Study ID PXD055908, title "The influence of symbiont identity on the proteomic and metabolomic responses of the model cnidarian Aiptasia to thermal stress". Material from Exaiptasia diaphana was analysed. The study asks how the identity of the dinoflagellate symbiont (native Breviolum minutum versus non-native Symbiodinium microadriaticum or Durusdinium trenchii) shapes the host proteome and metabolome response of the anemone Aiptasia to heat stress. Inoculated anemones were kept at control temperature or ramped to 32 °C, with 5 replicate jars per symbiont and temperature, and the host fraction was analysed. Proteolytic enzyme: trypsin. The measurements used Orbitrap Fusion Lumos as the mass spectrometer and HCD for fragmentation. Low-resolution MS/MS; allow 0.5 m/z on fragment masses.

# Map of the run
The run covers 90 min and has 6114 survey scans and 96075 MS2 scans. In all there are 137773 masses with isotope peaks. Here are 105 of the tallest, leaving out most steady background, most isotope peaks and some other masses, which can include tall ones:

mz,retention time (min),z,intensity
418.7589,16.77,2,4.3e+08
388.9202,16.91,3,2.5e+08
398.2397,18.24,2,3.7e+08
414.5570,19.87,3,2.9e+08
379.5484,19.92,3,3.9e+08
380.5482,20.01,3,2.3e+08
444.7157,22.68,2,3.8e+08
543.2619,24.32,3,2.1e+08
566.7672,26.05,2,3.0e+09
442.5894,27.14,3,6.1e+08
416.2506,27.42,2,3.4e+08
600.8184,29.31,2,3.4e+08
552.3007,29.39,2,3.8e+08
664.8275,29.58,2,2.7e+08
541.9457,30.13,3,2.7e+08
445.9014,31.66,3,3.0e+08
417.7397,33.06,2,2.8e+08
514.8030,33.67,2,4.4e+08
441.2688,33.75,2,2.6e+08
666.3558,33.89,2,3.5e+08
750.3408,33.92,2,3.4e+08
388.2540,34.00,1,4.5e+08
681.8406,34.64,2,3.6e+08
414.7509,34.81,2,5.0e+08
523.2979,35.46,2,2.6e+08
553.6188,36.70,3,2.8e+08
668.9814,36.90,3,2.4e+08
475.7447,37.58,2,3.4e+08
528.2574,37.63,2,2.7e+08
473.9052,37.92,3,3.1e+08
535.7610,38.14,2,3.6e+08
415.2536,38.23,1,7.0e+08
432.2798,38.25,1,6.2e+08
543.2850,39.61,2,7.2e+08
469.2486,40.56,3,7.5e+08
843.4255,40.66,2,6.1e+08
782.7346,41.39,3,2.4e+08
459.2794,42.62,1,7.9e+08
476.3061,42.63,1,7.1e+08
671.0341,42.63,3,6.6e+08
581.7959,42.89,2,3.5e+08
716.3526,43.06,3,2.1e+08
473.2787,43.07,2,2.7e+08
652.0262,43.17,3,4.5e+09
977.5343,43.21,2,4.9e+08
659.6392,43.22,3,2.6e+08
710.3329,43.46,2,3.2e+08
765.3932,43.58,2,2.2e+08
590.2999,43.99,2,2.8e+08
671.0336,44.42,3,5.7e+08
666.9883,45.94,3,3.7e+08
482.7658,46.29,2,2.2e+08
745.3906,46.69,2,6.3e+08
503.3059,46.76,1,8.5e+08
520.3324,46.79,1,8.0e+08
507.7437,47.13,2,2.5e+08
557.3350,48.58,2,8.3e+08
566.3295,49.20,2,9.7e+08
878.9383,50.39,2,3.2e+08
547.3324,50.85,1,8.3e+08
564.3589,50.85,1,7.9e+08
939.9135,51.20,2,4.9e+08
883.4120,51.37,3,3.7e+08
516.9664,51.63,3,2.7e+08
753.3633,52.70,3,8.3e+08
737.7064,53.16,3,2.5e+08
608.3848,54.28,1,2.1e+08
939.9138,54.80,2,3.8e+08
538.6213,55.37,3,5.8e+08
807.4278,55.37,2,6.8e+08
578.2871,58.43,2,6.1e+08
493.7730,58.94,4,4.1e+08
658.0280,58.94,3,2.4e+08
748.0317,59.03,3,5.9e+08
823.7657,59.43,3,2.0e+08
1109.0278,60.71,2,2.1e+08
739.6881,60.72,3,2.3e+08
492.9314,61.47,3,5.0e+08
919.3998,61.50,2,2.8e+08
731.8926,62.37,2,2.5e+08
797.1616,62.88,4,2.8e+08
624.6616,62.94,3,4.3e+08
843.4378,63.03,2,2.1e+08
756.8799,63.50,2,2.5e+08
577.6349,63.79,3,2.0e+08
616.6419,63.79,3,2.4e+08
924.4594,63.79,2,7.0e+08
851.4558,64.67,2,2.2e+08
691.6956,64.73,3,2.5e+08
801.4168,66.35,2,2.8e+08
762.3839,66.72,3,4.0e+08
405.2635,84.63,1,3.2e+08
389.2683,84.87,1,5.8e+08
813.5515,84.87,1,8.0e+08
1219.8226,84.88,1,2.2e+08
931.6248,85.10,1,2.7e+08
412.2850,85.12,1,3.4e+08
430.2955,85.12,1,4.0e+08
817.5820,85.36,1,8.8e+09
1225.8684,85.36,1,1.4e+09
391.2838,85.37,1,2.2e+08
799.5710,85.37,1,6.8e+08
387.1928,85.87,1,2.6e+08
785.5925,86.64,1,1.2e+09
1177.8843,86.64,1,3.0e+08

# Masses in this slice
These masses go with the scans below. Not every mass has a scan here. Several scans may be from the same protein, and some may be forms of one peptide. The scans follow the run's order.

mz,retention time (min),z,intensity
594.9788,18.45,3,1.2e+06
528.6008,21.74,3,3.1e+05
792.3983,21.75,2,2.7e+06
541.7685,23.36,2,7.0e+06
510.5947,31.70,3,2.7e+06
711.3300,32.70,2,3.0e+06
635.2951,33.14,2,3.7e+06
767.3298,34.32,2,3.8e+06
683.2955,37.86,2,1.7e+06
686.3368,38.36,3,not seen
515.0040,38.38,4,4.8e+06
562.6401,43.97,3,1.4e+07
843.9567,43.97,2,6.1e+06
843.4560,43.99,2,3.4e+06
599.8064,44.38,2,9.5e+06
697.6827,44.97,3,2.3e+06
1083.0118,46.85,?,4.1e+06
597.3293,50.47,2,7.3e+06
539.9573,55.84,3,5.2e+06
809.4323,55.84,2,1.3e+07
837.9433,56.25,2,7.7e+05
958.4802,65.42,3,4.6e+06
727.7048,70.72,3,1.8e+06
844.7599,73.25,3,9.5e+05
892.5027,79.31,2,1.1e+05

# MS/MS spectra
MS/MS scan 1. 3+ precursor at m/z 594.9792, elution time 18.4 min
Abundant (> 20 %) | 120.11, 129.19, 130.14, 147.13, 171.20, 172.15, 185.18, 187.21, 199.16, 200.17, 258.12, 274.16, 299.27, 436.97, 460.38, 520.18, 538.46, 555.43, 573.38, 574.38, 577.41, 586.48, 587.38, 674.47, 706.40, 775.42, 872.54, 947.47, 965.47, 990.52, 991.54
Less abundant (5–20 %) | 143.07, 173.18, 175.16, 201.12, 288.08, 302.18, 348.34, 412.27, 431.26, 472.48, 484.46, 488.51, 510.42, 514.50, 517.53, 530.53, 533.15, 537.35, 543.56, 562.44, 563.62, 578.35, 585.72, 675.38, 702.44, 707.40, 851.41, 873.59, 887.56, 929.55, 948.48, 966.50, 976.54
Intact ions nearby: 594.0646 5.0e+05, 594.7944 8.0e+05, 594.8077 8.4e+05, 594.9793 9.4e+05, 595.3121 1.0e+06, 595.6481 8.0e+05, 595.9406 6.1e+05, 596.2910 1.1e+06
Match: AKVIAEGANGPTTPEAEK
Confidence: 0.99
Explained peaks: y1-H2O (129.19); y1 (147.13); a2 (172.15); b2 (200.17); b3 (299.27); b4 (412.27); y8++ (436.97); b12++ or y5-H2O (555.43); y5 (573.38); y5 iso1 (574.38); y12++ (586.48); y6 (674.47); y7 (775.42); y8 (872.54); y9 (929.55)

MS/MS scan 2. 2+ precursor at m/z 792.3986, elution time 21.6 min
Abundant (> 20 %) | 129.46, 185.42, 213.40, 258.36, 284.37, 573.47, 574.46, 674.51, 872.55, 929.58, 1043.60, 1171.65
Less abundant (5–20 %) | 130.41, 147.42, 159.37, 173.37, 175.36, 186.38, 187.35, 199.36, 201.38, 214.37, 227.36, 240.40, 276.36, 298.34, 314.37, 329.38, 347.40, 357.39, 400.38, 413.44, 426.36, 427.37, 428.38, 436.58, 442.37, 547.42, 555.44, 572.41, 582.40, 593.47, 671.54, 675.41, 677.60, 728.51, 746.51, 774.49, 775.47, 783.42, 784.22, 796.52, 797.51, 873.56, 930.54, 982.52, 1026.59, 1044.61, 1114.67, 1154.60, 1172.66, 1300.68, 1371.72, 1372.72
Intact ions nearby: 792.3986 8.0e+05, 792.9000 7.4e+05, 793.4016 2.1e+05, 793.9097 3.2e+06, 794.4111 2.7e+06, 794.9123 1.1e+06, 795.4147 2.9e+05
Against scan 1, the neutral mass is about 199.13 Da lighter. The peaks in common include that scan's y5, y6, y7, y8 and y9. Moved by the same mass: that scan's b4 to 213.40 (b2 here).
Match: VIAEGANGPTTPEAEK
Confidence: 0.99
Explained peaks: a2 (185.42); b2 (213.40); y2-H2O (258.36); y2 (276.36); b3 (284.37); y3 (347.40); b4 (413.44); a5 (442.37); y5-H2O (555.44); y5 (573.47); y5 iso1 (574.46); y6 (674.51); y6 iso1 (675.41); y14-H2O++ (677.60); y7 (775.47); p-H2O++ (783.42); y8 (872.55); y8 iso1 (873.56); y9 (929.58); y9 iso1 (930.54); y10-NH3 (1026.59); y10 (1043.60); y10 iso1 (1044.61); y11 (1114.67); y12-NH3 (1154.60); y12 (1171.65); y12 iso1 (1172.66); y13 (1300.68); y14 (1371.72); y14 iso1 (1372.72)

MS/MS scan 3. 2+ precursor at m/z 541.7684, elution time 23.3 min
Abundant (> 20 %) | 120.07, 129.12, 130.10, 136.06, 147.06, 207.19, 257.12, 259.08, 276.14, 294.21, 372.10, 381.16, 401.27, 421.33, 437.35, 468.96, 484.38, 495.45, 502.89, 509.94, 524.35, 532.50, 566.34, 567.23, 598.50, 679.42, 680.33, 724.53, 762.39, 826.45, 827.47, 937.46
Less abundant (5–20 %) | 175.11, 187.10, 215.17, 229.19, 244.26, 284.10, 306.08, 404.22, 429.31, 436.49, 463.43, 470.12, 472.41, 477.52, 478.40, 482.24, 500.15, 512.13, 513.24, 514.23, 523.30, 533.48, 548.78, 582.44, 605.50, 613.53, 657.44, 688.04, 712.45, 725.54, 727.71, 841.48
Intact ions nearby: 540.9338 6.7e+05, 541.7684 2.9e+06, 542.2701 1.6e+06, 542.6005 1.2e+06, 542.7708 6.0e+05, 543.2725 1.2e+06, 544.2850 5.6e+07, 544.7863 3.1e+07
Match: GAQM[+15.9949]LANSFK
Confidence: 0.99
Explained peaks: imm F (120.07); b2 (129.12); y1 (147.06); a3 (229.19); b3 (257.12); y2 (294.21); y3 (381.16); b4 (404.22); y5 (566.34); y5 iso1 (567.23); y6 (679.42); y6 iso1 (680.33); y7 (826.45); y7 iso1 (827.47); y8-NH3 (937.46)

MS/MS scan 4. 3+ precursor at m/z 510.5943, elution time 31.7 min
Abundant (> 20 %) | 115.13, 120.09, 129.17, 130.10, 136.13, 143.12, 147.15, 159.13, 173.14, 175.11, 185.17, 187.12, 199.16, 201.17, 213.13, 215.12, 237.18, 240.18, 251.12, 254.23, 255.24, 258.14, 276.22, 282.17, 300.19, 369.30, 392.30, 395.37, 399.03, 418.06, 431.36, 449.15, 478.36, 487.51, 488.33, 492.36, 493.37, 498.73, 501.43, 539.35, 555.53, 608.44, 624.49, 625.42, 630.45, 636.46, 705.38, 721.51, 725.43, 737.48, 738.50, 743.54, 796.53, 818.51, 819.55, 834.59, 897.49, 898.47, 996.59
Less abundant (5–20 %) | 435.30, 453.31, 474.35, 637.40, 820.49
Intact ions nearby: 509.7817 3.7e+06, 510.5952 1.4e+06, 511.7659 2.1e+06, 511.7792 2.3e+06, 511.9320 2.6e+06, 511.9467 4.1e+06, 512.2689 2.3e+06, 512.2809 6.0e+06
Match: AADYIVTAGEHNLR
Confidence: 0.99
Explained peaks: a2 (115.13); imm Y (136.13); b2 (143.12); y1 (175.11); b3-H2O (240.18); b3 (258.14); y8+++ (300.19); y7++ (399.03); y8++ (449.15); y9++ (498.73); y4 (539.35); y10++ (555.53); y6 (725.43); y7 (796.53); y8 (897.49); y8 iso1 (898.47); y9 (996.59)

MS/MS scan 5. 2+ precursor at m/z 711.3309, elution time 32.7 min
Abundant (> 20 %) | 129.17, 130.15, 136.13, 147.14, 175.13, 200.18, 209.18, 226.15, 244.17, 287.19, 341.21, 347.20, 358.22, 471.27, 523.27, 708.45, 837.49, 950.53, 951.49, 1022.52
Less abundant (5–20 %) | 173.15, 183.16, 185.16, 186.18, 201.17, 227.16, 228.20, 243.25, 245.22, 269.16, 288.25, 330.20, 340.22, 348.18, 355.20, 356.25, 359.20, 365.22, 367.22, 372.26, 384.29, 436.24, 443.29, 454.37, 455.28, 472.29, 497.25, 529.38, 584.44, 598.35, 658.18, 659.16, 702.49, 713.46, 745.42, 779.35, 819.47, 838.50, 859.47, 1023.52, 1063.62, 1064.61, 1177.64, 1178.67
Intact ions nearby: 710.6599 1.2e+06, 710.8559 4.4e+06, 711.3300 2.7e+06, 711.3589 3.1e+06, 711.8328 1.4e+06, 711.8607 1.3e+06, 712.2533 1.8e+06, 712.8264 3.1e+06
Match: DGNIYNSEGIDPK
Confidence: 0.99
Explained peaks: y1-H2O (129.17); imm Y (136.13); y1 (147.14); b2 (173.15); y2-H2O (226.15); y2 (244.17); b3-H2O (269.16); b3 (287.19); y3-H2O (341.21); y3 (359.20); a4 (372.26); y4 (472.29); y5 (529.38); p-H2O++ (702.49); y7 (745.42); y8 (859.47); b9 (950.53); b9 iso1 (951.49); y9 (1022.52); y9 iso1 (1023.52); b10 (1063.62); b10 iso1 (1064.61)

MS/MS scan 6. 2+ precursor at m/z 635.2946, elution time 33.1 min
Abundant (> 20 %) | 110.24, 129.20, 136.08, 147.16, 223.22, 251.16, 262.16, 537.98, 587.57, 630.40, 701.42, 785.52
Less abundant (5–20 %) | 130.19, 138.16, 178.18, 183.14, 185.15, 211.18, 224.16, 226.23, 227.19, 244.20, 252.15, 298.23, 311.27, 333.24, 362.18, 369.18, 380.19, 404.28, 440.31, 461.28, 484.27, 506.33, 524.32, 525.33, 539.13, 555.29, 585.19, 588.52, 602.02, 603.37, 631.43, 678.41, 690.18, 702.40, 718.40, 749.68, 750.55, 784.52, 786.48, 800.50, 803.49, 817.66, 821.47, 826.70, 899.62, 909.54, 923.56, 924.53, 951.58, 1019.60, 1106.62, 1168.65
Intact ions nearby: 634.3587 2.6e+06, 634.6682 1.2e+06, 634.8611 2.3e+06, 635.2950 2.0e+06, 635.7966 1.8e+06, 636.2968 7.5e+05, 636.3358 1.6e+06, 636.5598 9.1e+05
Match: YSSDVDLDEVK
Confidence: 0.90
Explained peaks: y1-H2O (129.20); y1 (147.16); a2 (223.22); b2 (251.16); y5 (603.37); y6-NH3 (701.42); y6-NH3 iso1 (702.40); y6 (718.40); y7-NH3 (800.50); y7 (817.66); y9 (1019.60); y10 (1106.62)

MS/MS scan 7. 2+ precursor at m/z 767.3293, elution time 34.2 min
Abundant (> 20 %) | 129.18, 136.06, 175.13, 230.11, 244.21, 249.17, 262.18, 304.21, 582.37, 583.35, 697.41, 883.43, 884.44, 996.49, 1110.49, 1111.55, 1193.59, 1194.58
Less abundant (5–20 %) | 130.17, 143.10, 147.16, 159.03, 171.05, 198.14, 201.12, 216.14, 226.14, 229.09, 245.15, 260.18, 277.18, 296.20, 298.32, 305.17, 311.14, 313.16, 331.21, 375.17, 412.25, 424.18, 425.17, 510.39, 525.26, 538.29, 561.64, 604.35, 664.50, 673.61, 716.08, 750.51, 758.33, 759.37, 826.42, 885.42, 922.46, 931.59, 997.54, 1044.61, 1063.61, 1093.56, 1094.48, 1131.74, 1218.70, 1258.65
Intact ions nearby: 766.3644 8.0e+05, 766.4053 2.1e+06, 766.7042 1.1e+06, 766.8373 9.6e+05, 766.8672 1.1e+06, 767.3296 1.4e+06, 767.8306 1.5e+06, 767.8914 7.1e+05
Match: IYM[+15.9949]NLGEDYDER
Confidence: 0.99
Explained peaks: imm Y (136.06); y1 (175.13); a2 (249.17); b2 (277.18); y2 (304.21); b3 (424.18); b4 (538.29); y4 (582.37); y5 (697.41); p-H2O++ (758.33); y6 (826.42); y7 (883.43); y7 iso1 (884.44); y8 (996.49); y8 iso1 (997.54); y9 (1110.49); y9 iso1 (1111.55)

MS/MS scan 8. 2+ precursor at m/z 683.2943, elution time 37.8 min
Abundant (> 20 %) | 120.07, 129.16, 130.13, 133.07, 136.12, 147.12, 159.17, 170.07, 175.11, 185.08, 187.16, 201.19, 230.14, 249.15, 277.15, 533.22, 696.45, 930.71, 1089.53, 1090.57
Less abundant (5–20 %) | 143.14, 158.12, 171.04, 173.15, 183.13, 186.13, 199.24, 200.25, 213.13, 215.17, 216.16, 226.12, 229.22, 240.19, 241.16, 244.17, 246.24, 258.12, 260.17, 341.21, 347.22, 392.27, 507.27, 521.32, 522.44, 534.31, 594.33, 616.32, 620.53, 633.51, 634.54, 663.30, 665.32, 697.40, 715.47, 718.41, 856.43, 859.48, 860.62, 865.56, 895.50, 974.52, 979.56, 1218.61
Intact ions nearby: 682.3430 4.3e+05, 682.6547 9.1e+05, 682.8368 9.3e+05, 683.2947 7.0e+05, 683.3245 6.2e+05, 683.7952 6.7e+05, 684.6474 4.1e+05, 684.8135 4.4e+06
Match: FEDDYYGESIK
Confidence: 0.99
Explained peaks: y1-H2O (129.16); imm Y (136.12); y1 (147.12); a2 (249.15); y2 (260.17); b2 (277.15); y3 (347.22); b3 (392.27); b4 (507.27); y5 (533.22); y5 iso1 (534.31); y6 (696.45); y6 iso1 (697.40); y7 (859.48); y8 (974.52); y9 (1089.53); y9 iso1 (1090.57); y10 (1218.61)

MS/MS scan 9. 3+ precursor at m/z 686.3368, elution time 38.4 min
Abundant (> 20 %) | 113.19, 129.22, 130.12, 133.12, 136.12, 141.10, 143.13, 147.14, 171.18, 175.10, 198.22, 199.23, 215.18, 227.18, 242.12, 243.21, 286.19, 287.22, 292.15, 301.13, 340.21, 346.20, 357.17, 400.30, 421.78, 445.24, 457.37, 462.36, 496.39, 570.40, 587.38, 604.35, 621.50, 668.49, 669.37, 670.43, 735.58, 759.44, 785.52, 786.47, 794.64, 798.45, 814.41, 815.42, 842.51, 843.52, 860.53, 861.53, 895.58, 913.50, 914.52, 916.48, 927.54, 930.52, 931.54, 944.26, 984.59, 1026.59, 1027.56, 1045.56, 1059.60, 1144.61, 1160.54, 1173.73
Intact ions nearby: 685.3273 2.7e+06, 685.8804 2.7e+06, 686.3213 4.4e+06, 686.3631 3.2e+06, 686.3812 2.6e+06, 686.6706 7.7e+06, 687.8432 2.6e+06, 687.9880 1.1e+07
Match: GLDAIKDEAC[+57.0215]AAGVSHDISK
Confidence: 0.99
Explained peaks: y1-H2O (129.22); a2 (143.13); y1 (147.14); b2 (171.18); b3 (286.19); b4 (357.17); b8++ or y8++ (421.78); y4-NH3 (445.24); b9++ or y9++ (457.37); y4 (462.36); a6 (570.40); y6-NH3 (669.37); y7 (785.52); y15++ (794.64); b16++ (798.45); y8 or b8 (842.51); b9-H2O or y9-H2O (895.58); y9 or b9 (913.50); y18++ (944.26); y10 (984.59); y11 or b11 (1144.61)

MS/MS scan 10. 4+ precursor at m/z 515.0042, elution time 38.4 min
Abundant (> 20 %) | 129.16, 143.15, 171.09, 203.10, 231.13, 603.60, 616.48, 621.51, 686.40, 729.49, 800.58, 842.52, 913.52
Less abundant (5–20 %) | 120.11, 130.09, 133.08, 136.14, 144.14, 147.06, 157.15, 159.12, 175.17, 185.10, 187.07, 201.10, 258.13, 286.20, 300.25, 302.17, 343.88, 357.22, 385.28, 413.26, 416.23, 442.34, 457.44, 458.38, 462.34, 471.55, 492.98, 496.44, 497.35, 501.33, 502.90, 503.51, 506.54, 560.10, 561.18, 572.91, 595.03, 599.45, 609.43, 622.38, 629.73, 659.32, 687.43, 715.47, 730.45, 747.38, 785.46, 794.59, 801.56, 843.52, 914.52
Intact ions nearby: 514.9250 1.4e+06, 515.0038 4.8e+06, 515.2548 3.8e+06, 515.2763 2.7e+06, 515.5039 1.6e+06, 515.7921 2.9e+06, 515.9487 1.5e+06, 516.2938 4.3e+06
The same neutral mass as scan 9, in a different charge state and at about the same time. The peaks in common include scan 9's b2, b3, b4, y1, y4, y7 and y15++.
Match: GLDAIKDEAC[+57.0215]AAGVSHDISK
Confidence: 0.99
Explained peaks: y1-H2O (129.16); a2 (143.15); y1 (147.06); b2 (171.09); b3 (286.20); y6++ (343.88); b4 (357.22); a5 (442.34); b9++ or y9++ (457.44); y4 (462.34); y10++ (492.98); y11++ or b11++ (572.91); y6 (686.40); y6 iso1 (687.43); y7 (785.46); y15++ (794.59); y8 or b8 (842.52); y9 or b9 (913.52)

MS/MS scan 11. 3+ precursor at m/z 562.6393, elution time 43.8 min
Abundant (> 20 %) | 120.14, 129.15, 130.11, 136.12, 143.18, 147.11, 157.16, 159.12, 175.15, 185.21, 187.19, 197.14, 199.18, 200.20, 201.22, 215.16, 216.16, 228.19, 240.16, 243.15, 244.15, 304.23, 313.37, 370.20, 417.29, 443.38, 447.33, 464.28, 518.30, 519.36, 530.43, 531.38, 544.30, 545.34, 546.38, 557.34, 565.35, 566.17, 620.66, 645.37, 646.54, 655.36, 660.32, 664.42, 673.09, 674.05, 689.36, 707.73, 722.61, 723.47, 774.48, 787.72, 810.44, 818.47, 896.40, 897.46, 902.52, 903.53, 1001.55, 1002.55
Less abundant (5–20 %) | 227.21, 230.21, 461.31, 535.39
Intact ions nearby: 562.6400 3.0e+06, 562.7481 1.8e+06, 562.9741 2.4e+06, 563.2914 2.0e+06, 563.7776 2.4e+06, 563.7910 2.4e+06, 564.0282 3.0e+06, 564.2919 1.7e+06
Match: ELVSQKVQEDLLER
Confidence: 0.99
Explained peaks: y1-H2O (157.16); y1 (175.15); a2 (215.16); b2 (243.15); y2 (304.23); y3 (417.29); y4 (530.43); b5 (557.34); y9++ (565.35); y5 (645.37); y11++ (673.09); y12++ (722.61); y6 (774.48); y7 (902.52); y7 iso1 (903.53); y8 (1001.55); y8 iso1 (1002.55)

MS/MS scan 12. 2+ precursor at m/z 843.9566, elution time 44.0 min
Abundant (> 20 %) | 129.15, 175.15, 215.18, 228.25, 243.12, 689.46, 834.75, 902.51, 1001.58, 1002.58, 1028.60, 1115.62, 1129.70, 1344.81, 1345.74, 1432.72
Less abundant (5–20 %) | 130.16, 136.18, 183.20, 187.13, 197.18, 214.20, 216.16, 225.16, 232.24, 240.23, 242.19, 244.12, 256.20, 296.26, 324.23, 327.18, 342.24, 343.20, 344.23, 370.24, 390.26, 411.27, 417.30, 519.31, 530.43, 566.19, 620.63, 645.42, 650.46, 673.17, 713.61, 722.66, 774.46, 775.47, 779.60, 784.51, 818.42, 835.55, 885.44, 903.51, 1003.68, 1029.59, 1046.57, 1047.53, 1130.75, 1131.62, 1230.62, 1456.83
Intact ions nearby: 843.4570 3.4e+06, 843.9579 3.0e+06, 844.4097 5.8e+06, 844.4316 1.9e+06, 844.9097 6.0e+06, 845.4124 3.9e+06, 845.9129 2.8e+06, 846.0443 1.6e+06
Match: ELVSQKVQEDLLER selected as M+1
Confidence: 0.99
Explained peaks: y1 (175.15); a2 (215.18); b2-H2O (225.16); b2 (243.12); b3-H2O (324.23); b3 (342.24); b4-H2O (411.27); y3 (417.30); y4 (530.43); y5 (645.42); y11++ (673.17); y12-H2O++ (713.61); y12++ (722.66); y6 (774.46); y6 iso1 (775.47); b7 (784.51); p-H2O++ (834.75); y7-NH3 (885.44); y7 (902.51); y7 iso1 (903.51); y8 (1001.58); y8 iso1 (1002.58); y9 (1129.70); y9 iso1 (1130.75); y11 (1344.81); y11 iso1 (1345.74)

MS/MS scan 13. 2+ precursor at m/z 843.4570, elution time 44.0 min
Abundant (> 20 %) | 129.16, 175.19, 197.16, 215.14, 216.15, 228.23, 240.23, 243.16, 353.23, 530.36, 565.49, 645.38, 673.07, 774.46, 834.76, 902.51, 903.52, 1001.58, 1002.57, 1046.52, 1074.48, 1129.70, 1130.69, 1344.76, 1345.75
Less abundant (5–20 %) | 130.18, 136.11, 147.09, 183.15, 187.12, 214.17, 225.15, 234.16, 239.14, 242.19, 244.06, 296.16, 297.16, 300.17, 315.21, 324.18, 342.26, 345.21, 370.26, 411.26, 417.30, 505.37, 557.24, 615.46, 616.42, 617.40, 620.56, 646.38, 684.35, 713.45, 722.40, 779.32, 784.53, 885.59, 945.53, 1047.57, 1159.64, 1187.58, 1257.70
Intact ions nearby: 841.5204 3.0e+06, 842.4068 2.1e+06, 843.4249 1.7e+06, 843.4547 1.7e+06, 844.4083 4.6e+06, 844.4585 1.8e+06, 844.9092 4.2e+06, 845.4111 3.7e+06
The same neutral mass as scan 11, at another charge and at about the same time. The peaks in common include that scan's y4, y5, y6, y7, y8, y9++, y11++ and y12++.
Match: ELVSQKVQEDLLER
Confidence: 0.99
Explained peaks: y1 (175.19); a2 (215.14); b2-H2O (225.15); b2 (243.16); b3-H2O (324.18); b3 (342.26); b4-H2O (411.26); y3 (417.30); y4 (530.36); b5 (557.24); y9++ (565.49); y5 (645.38); y11++ (673.07); y12++ (722.40); y6 (774.46); b7 (784.53); p-H2O++ (834.76); y7 (902.51); y7 iso1 (903.52); y8 (1001.58); y8 iso1 (1002.57); y9 (1129.70); y9 iso1 (1130.69); y10 (1257.70); y11 (1344.76); y11 iso1 (1345.75)

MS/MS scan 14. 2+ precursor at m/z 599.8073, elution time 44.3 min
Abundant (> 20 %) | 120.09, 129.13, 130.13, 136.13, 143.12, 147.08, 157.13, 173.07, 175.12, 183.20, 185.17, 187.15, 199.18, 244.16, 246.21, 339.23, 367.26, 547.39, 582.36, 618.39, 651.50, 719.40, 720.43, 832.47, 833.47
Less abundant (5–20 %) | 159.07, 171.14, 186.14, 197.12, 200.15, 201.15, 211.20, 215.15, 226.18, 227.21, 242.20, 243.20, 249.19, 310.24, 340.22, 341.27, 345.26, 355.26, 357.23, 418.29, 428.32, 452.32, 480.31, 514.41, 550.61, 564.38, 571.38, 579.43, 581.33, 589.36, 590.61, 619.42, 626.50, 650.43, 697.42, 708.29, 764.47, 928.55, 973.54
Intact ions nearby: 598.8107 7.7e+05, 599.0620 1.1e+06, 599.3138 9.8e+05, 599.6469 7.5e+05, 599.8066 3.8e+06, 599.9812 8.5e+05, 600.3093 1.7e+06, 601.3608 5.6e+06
Match: [-17.0265]-QAAIITAEGDAR
Confidence: 0.99
Explained peaks: y1-H2O (157.13); y1 (175.12); b2 (183.20); a3 (226.18); y2 (246.21); a4 (339.23); b4 (367.26); y4 (418.29); a5 (452.32); b5 (480.31); y5 (547.39); b6-NH3 (564.38); b6 (581.33); y6 (618.39); y6 iso1 (619.42); y7 (719.40); y7 iso1 (720.43); b8-NH3 (764.47); y8 (832.47); y8 iso1 (833.47); y9-NH3 (928.55)

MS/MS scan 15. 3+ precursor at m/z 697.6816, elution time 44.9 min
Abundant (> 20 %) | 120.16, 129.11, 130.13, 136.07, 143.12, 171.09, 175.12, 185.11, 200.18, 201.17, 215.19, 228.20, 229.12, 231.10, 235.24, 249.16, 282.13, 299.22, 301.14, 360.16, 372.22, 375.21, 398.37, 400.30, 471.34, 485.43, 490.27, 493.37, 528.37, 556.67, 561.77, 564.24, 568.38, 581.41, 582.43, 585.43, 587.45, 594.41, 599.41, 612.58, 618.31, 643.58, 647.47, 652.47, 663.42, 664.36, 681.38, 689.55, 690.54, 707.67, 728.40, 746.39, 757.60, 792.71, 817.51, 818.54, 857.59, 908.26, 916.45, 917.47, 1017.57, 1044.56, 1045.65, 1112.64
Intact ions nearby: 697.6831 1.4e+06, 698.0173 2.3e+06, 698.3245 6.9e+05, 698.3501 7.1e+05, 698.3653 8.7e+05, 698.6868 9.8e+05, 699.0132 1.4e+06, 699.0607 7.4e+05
Match: EFTEAVELKQVAQQDAER
Confidence: 0.99
Explained peaks: imm F (120.16); y1 (175.12); a2 (249.16); b3-H2O (360.16); y3 (375.21); y4 (490.27); y5 (618.31); y11++ (643.58); b12-H2O++ (664.36); y6-H2O or b13-H2O++ (728.40); y6 (746.39); y13++ (757.60); y7 (817.51); y7 iso1 (818.54); y15++ (857.59); y16++ (908.26); y8 (916.45); y8 iso1 (917.47); y9 (1044.56); y9 iso1 (1045.65)

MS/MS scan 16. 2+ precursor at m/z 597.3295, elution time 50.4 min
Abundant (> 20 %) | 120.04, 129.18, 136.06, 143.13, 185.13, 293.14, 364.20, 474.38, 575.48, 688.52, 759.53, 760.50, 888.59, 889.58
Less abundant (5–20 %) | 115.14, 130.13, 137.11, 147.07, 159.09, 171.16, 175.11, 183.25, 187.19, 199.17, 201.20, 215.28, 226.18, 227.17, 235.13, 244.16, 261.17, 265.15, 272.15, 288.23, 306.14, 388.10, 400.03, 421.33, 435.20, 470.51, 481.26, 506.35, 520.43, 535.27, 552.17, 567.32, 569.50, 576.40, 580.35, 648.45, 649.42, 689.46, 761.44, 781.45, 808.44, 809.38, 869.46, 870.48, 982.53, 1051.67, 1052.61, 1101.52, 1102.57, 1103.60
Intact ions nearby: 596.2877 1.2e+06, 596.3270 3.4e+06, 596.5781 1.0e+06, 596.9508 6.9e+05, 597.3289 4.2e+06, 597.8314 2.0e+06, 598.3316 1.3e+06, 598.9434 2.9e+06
Match: AAYEAITSVLR
Confidence: 0.99
Explained peaks: a2 (115.14); imm Y (136.06); b2 (143.13); y1 (175.11); y2 or b3-H2O (288.23); b3 (306.14); b4 (435.20); y4 (474.38); b5 (506.35); y5 (575.48); y5 iso1 (576.40); y6 (688.52); y6 iso1 (689.46); y7 (759.53); y7 iso1 (760.50); y8 (888.59); y8 iso1 (889.58); y9 (1051.67); y9 iso1 (1052.61)

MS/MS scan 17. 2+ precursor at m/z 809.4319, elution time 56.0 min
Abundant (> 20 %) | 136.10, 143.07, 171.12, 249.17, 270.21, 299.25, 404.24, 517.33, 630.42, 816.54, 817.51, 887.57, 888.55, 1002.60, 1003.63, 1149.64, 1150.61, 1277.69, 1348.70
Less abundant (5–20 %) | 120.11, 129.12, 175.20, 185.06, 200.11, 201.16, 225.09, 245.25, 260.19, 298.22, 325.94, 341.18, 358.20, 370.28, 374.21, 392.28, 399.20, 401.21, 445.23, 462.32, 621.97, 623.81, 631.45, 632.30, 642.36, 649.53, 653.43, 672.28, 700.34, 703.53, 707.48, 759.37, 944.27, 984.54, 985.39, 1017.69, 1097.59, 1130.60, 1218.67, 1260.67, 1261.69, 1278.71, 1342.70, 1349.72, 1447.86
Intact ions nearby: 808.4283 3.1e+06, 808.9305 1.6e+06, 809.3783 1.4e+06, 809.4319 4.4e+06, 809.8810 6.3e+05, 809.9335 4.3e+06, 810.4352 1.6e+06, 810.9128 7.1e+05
Match: AVVAQFDAGELITQR
Confidence: 0.99
Explained peaks: imm F (120.11); a2 (143.07); b2 (171.12); y1 (175.20); b3 (270.21); b4 (341.18); y3 (404.24); y4 (517.33); y5 (630.42); y5 iso1 (631.45); a7 (703.53); y6 (759.37); y7 (816.54); y7 iso1 (817.51); y8 (887.57); y8 iso1 (888.55); y9-H2O (984.54); y9-H2O iso1 (985.39); y9 (1002.60); y9 iso1 (1003.63); y10 (1149.64); y10 iso1 (1150.61); y11-NH3 (1260.67); y11-NH3 iso1 (1261.69); y11 (1277.69); y11 iso1 (1278.71); y12 (1348.70); y12 iso1 (1349.72); y13 (1447.86)

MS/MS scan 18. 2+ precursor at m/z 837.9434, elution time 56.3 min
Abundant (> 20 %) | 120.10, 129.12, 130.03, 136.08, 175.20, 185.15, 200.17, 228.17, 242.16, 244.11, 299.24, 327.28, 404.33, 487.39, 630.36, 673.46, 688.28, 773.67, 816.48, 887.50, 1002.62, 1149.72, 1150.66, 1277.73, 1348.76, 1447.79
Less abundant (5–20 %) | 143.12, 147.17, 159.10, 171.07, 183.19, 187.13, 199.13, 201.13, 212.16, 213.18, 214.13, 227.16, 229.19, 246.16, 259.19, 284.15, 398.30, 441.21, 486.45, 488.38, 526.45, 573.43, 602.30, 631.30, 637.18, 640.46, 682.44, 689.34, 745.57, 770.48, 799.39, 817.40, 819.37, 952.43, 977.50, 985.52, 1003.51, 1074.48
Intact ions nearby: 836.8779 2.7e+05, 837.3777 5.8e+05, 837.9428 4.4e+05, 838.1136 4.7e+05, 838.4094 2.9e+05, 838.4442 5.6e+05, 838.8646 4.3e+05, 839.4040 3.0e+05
Against scan 17, the neutral mass is about 57.02 Da heavier. Recurring here: scan 17's y3, y7, y8, y9, y10, y11, y12 and y13. Moved by the same mass: scan 17's b2 to 228.17, b3 to 327.28, b4 to 398.30.
Match: [+57.0215]-AVVAQFDAGELITQR
Confidence: 0.90
Explained peaks: imm F (120.10); b1 (129.12); y1 (175.20); a2 (200.17); b2 (228.17); a3 (299.24); b3 (327.28); b4 (398.30); y3 (404.33); b5 (526.45); y5 or y11-H2O++ (630.36); b6 (673.46); b7-H2O (770.48); y7 (816.48); y7 iso1 (817.40); y8 (887.50); y9-NH3 (985.52); y9 (1002.62); y9 iso1 (1003.51); y10 (1149.72); y10 iso1 (1150.66); y11 (1277.73); y12 (1348.76); y13 (1447.79)

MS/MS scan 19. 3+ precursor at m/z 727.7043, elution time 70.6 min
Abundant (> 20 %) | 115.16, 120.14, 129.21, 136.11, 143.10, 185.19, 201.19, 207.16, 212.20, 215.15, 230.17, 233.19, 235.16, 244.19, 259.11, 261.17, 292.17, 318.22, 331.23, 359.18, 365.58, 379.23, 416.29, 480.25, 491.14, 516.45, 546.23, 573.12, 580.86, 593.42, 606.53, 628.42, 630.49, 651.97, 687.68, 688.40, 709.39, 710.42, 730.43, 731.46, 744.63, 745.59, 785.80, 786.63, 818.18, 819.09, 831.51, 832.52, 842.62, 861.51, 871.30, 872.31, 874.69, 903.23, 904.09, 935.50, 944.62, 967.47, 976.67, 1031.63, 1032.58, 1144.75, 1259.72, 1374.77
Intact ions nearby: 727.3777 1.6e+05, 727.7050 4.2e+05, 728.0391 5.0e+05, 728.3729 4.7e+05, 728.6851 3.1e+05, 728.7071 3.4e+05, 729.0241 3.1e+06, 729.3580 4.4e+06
Match: AASFGLM[+15.9949]LDDISLTHLTFGR
Confidence: 0.99
Explained peaks: a2 (115.16); imm F (120.14); b2 (143.10); b3-H2O (212.20); y2-NH3 (215.15); b3 (230.17); b4-H2O (359.18); y3 (379.23); b5-H2O or y7++ (416.29); y4 (480.25); y9++ (516.45); y10++ (573.12); y5 (593.42); y11++ (630.49); y12++ (687.68); y6 (730.43); y6 iso1 (731.46); y13++ (744.63); y14++ (818.18); y7 (831.51); y7 iso1 (832.52); b16-H2O++ (842.62); y15++ (874.69); y16++ (903.23); y8 (944.62); y17++ (976.67); y9 (1031.63); y9 iso1 (1032.58); y10 (1144.75); y11 (1259.72); y12 (1374.77)

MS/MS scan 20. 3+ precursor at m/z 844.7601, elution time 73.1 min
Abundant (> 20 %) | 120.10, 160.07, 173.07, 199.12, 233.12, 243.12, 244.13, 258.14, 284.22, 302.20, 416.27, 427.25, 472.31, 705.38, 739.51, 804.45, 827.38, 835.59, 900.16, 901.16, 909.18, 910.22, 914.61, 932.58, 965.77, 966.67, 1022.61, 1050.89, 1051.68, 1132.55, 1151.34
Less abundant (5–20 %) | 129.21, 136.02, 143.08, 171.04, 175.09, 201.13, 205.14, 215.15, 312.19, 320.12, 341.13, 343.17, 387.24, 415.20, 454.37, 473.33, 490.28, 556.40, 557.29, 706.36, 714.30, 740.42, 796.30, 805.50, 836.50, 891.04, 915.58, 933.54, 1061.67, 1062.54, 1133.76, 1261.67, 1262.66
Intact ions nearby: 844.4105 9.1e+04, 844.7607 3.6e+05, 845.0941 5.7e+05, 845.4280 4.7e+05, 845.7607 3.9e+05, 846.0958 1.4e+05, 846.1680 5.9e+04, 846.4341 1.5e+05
Match: MTSIGILEPLTDEAEKVC[+57.0215]EQLR
Confidence: 0.99
Explained peaks: y1 (175.09); a2 (205.14); b2-H2O (215.15); b2 (233.12); b3-H2O or b6++ (302.20); b3 (320.12); b4-H2O (415.20); y3 (416.27); b5-H2O (472.31); b5 (490.28); y5 (705.38); y5 iso1 (706.36); y12++ (739.51); y13++ (796.30); y6 (804.45); y6 iso1 (805.50); b8-H2O (827.38); y14-H2O++ (835.59); y15-H2O++ (900.16); y15++ (909.18); y7 (932.58); y7 iso1 (933.54); y16++ (965.77); y18++ (1050.89); y8 (1061.67); y9 (1132.55); y10 (1261.67)

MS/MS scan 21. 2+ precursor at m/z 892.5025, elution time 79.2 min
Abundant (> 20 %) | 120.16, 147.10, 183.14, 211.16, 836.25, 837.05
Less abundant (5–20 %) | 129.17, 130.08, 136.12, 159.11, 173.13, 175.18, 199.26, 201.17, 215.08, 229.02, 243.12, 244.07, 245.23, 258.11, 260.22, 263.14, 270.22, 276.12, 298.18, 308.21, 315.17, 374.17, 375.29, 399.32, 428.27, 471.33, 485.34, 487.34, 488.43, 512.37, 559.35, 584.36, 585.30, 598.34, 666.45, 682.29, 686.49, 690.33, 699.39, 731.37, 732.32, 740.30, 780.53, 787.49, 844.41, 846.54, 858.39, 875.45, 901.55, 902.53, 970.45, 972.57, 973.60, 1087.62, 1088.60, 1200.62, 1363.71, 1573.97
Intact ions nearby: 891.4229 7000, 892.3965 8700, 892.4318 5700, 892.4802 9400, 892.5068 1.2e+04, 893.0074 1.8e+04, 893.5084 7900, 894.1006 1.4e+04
Match: IPPIYLDAGLGWLVEK
Confidence: 0.99
Explained peaks: y1-H2O (129.17); y1-NH3 (130.08); imm Y (136.12); y1 (147.10); imm W (159.11); a2 (183.14); b2 (211.16); y2 (276.12); b3 (308.21); y3 (375.29); y4-NH3 (471.33); y4 (488.43); b5 (584.36); y12++ (682.29); y6 (731.37); y14++ (787.49); y15++ (836.25); y7 (844.41); y8 (901.55); y8 iso1 (902.53); y9 (972.57); y9 iso1 (973.60); y10 (1087.62); y10 iso1 (1088.60); y11 (1200.62); y12 (1363.71); y14 (1573.97)

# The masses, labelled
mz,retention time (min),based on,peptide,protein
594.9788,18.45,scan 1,AKVIAEGANGPTTPEAEK,glutamate dehydrogenase [NAD(P)(+)] (A0A913WQY7)
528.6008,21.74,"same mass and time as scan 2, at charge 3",VIAEGANGPTTPEAEK,glutamate dehydrogenase [NAD(P)(+)] (A0A913WQY7)
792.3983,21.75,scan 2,VIAEGANGPTTPEAEK,glutamate dehydrogenase [NAD(P)(+)] (A0A913WQY7)
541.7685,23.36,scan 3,GAQM[+15.9949]LANSFK,Prohibitin (A0A913WU13)
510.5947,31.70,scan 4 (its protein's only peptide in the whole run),AADYIVTAGEHNLR,Peptidase S1 domain-containing protein (A0A913XZG6) (rests on one peptide)
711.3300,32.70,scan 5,DGNIYNSEGIDPK,glutamate dehydrogenase [NAD(P)(+)] (A0A913WQY7)
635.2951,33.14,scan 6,YSSDVDLDEVK,glutamate dehydrogenase [NAD(P)(+)] (A0A913WQY7)
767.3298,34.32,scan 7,IYM[+15.9949]NLGEDYDER,Prohibitin (A0A913WU13)
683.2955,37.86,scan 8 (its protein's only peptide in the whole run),FEDDYYGESIK,"Presequence translocated-associated motor subunit PAM17, mitochondrial (A0A913XY81) (rests on one peptide)"
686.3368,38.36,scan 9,GLDAIKDEAC[+57.0215]AAGVSHDISK,TROVE domain-containing protein (A0A913XWV1)
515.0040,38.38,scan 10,GLDAIKDEAC[+57.0215]AAGVSHDISK,TROVE domain-containing protein (A0A913XWV1)
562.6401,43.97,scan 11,ELVSQKVQEDLLER,Prohibitin (A0A913WU13)
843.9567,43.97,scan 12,ELVSQKVQEDLLER selected as M+1,Prohibitin (A0A913WU13)
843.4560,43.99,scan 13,ELVSQKVQEDLLER,Prohibitin (A0A913WU13)
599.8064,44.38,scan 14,[-17.0265]-QAAIITAEGDAR,Prohibitin (A0A913WU13)
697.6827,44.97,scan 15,EFTEAVELKQVAQQDAER,Prohibitin (A0A913WU13)
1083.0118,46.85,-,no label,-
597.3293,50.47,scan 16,AAYEAITSVLR,TROVE domain-containing protein (A0A913XWV1)
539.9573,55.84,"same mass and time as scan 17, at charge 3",AVVAQFDAGELITQR,Prohibitin (A0A913WU13)
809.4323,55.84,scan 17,AVVAQFDAGELITQR,Prohibitin (A0A913WU13)
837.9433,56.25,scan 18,[+57.0215]-AVVAQFDAGELITQR,Prohibitin (A0A913WU13)
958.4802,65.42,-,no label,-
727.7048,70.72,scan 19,AASFGLM[+15.9949]LDDISLTHLTFGR,Prohibitin (A0A913WU13)
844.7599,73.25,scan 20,MTSIGILEPLTDEAEKVC[+57.0215]EQLR,TROVE domain-containing protein (A0A913XWV1)
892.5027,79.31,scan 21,IPPIYLDAGLGWLVEK,Ectonucleotide pyrophosphatase/phosphodiesterase family member 5-like (A0A913XDD3)

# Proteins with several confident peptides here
- Scans 1, 2, 5 and 6: 4 peptides of glutamate dehydrogenase [NAD(P)(+)] (A0A913WQY7). These scans cover residues 133-143, 373-385 and 780-797 of its 938 residues.
- Scans 3, 7, 11, 12, 13, 14, 15, 17, 18 and 19: 7 peptides of Prohibitin (A0A913WU13). These scans cover residues 106-117, 129-195 and 208-229 of its 274 residues.
- Scans 9, 10, 16 and 20: 3 peptides of TROVE domain-containing protein (A0A913XWV1). These scans cover residues 123-133, 216-235 and 298-319 of its 550 residues.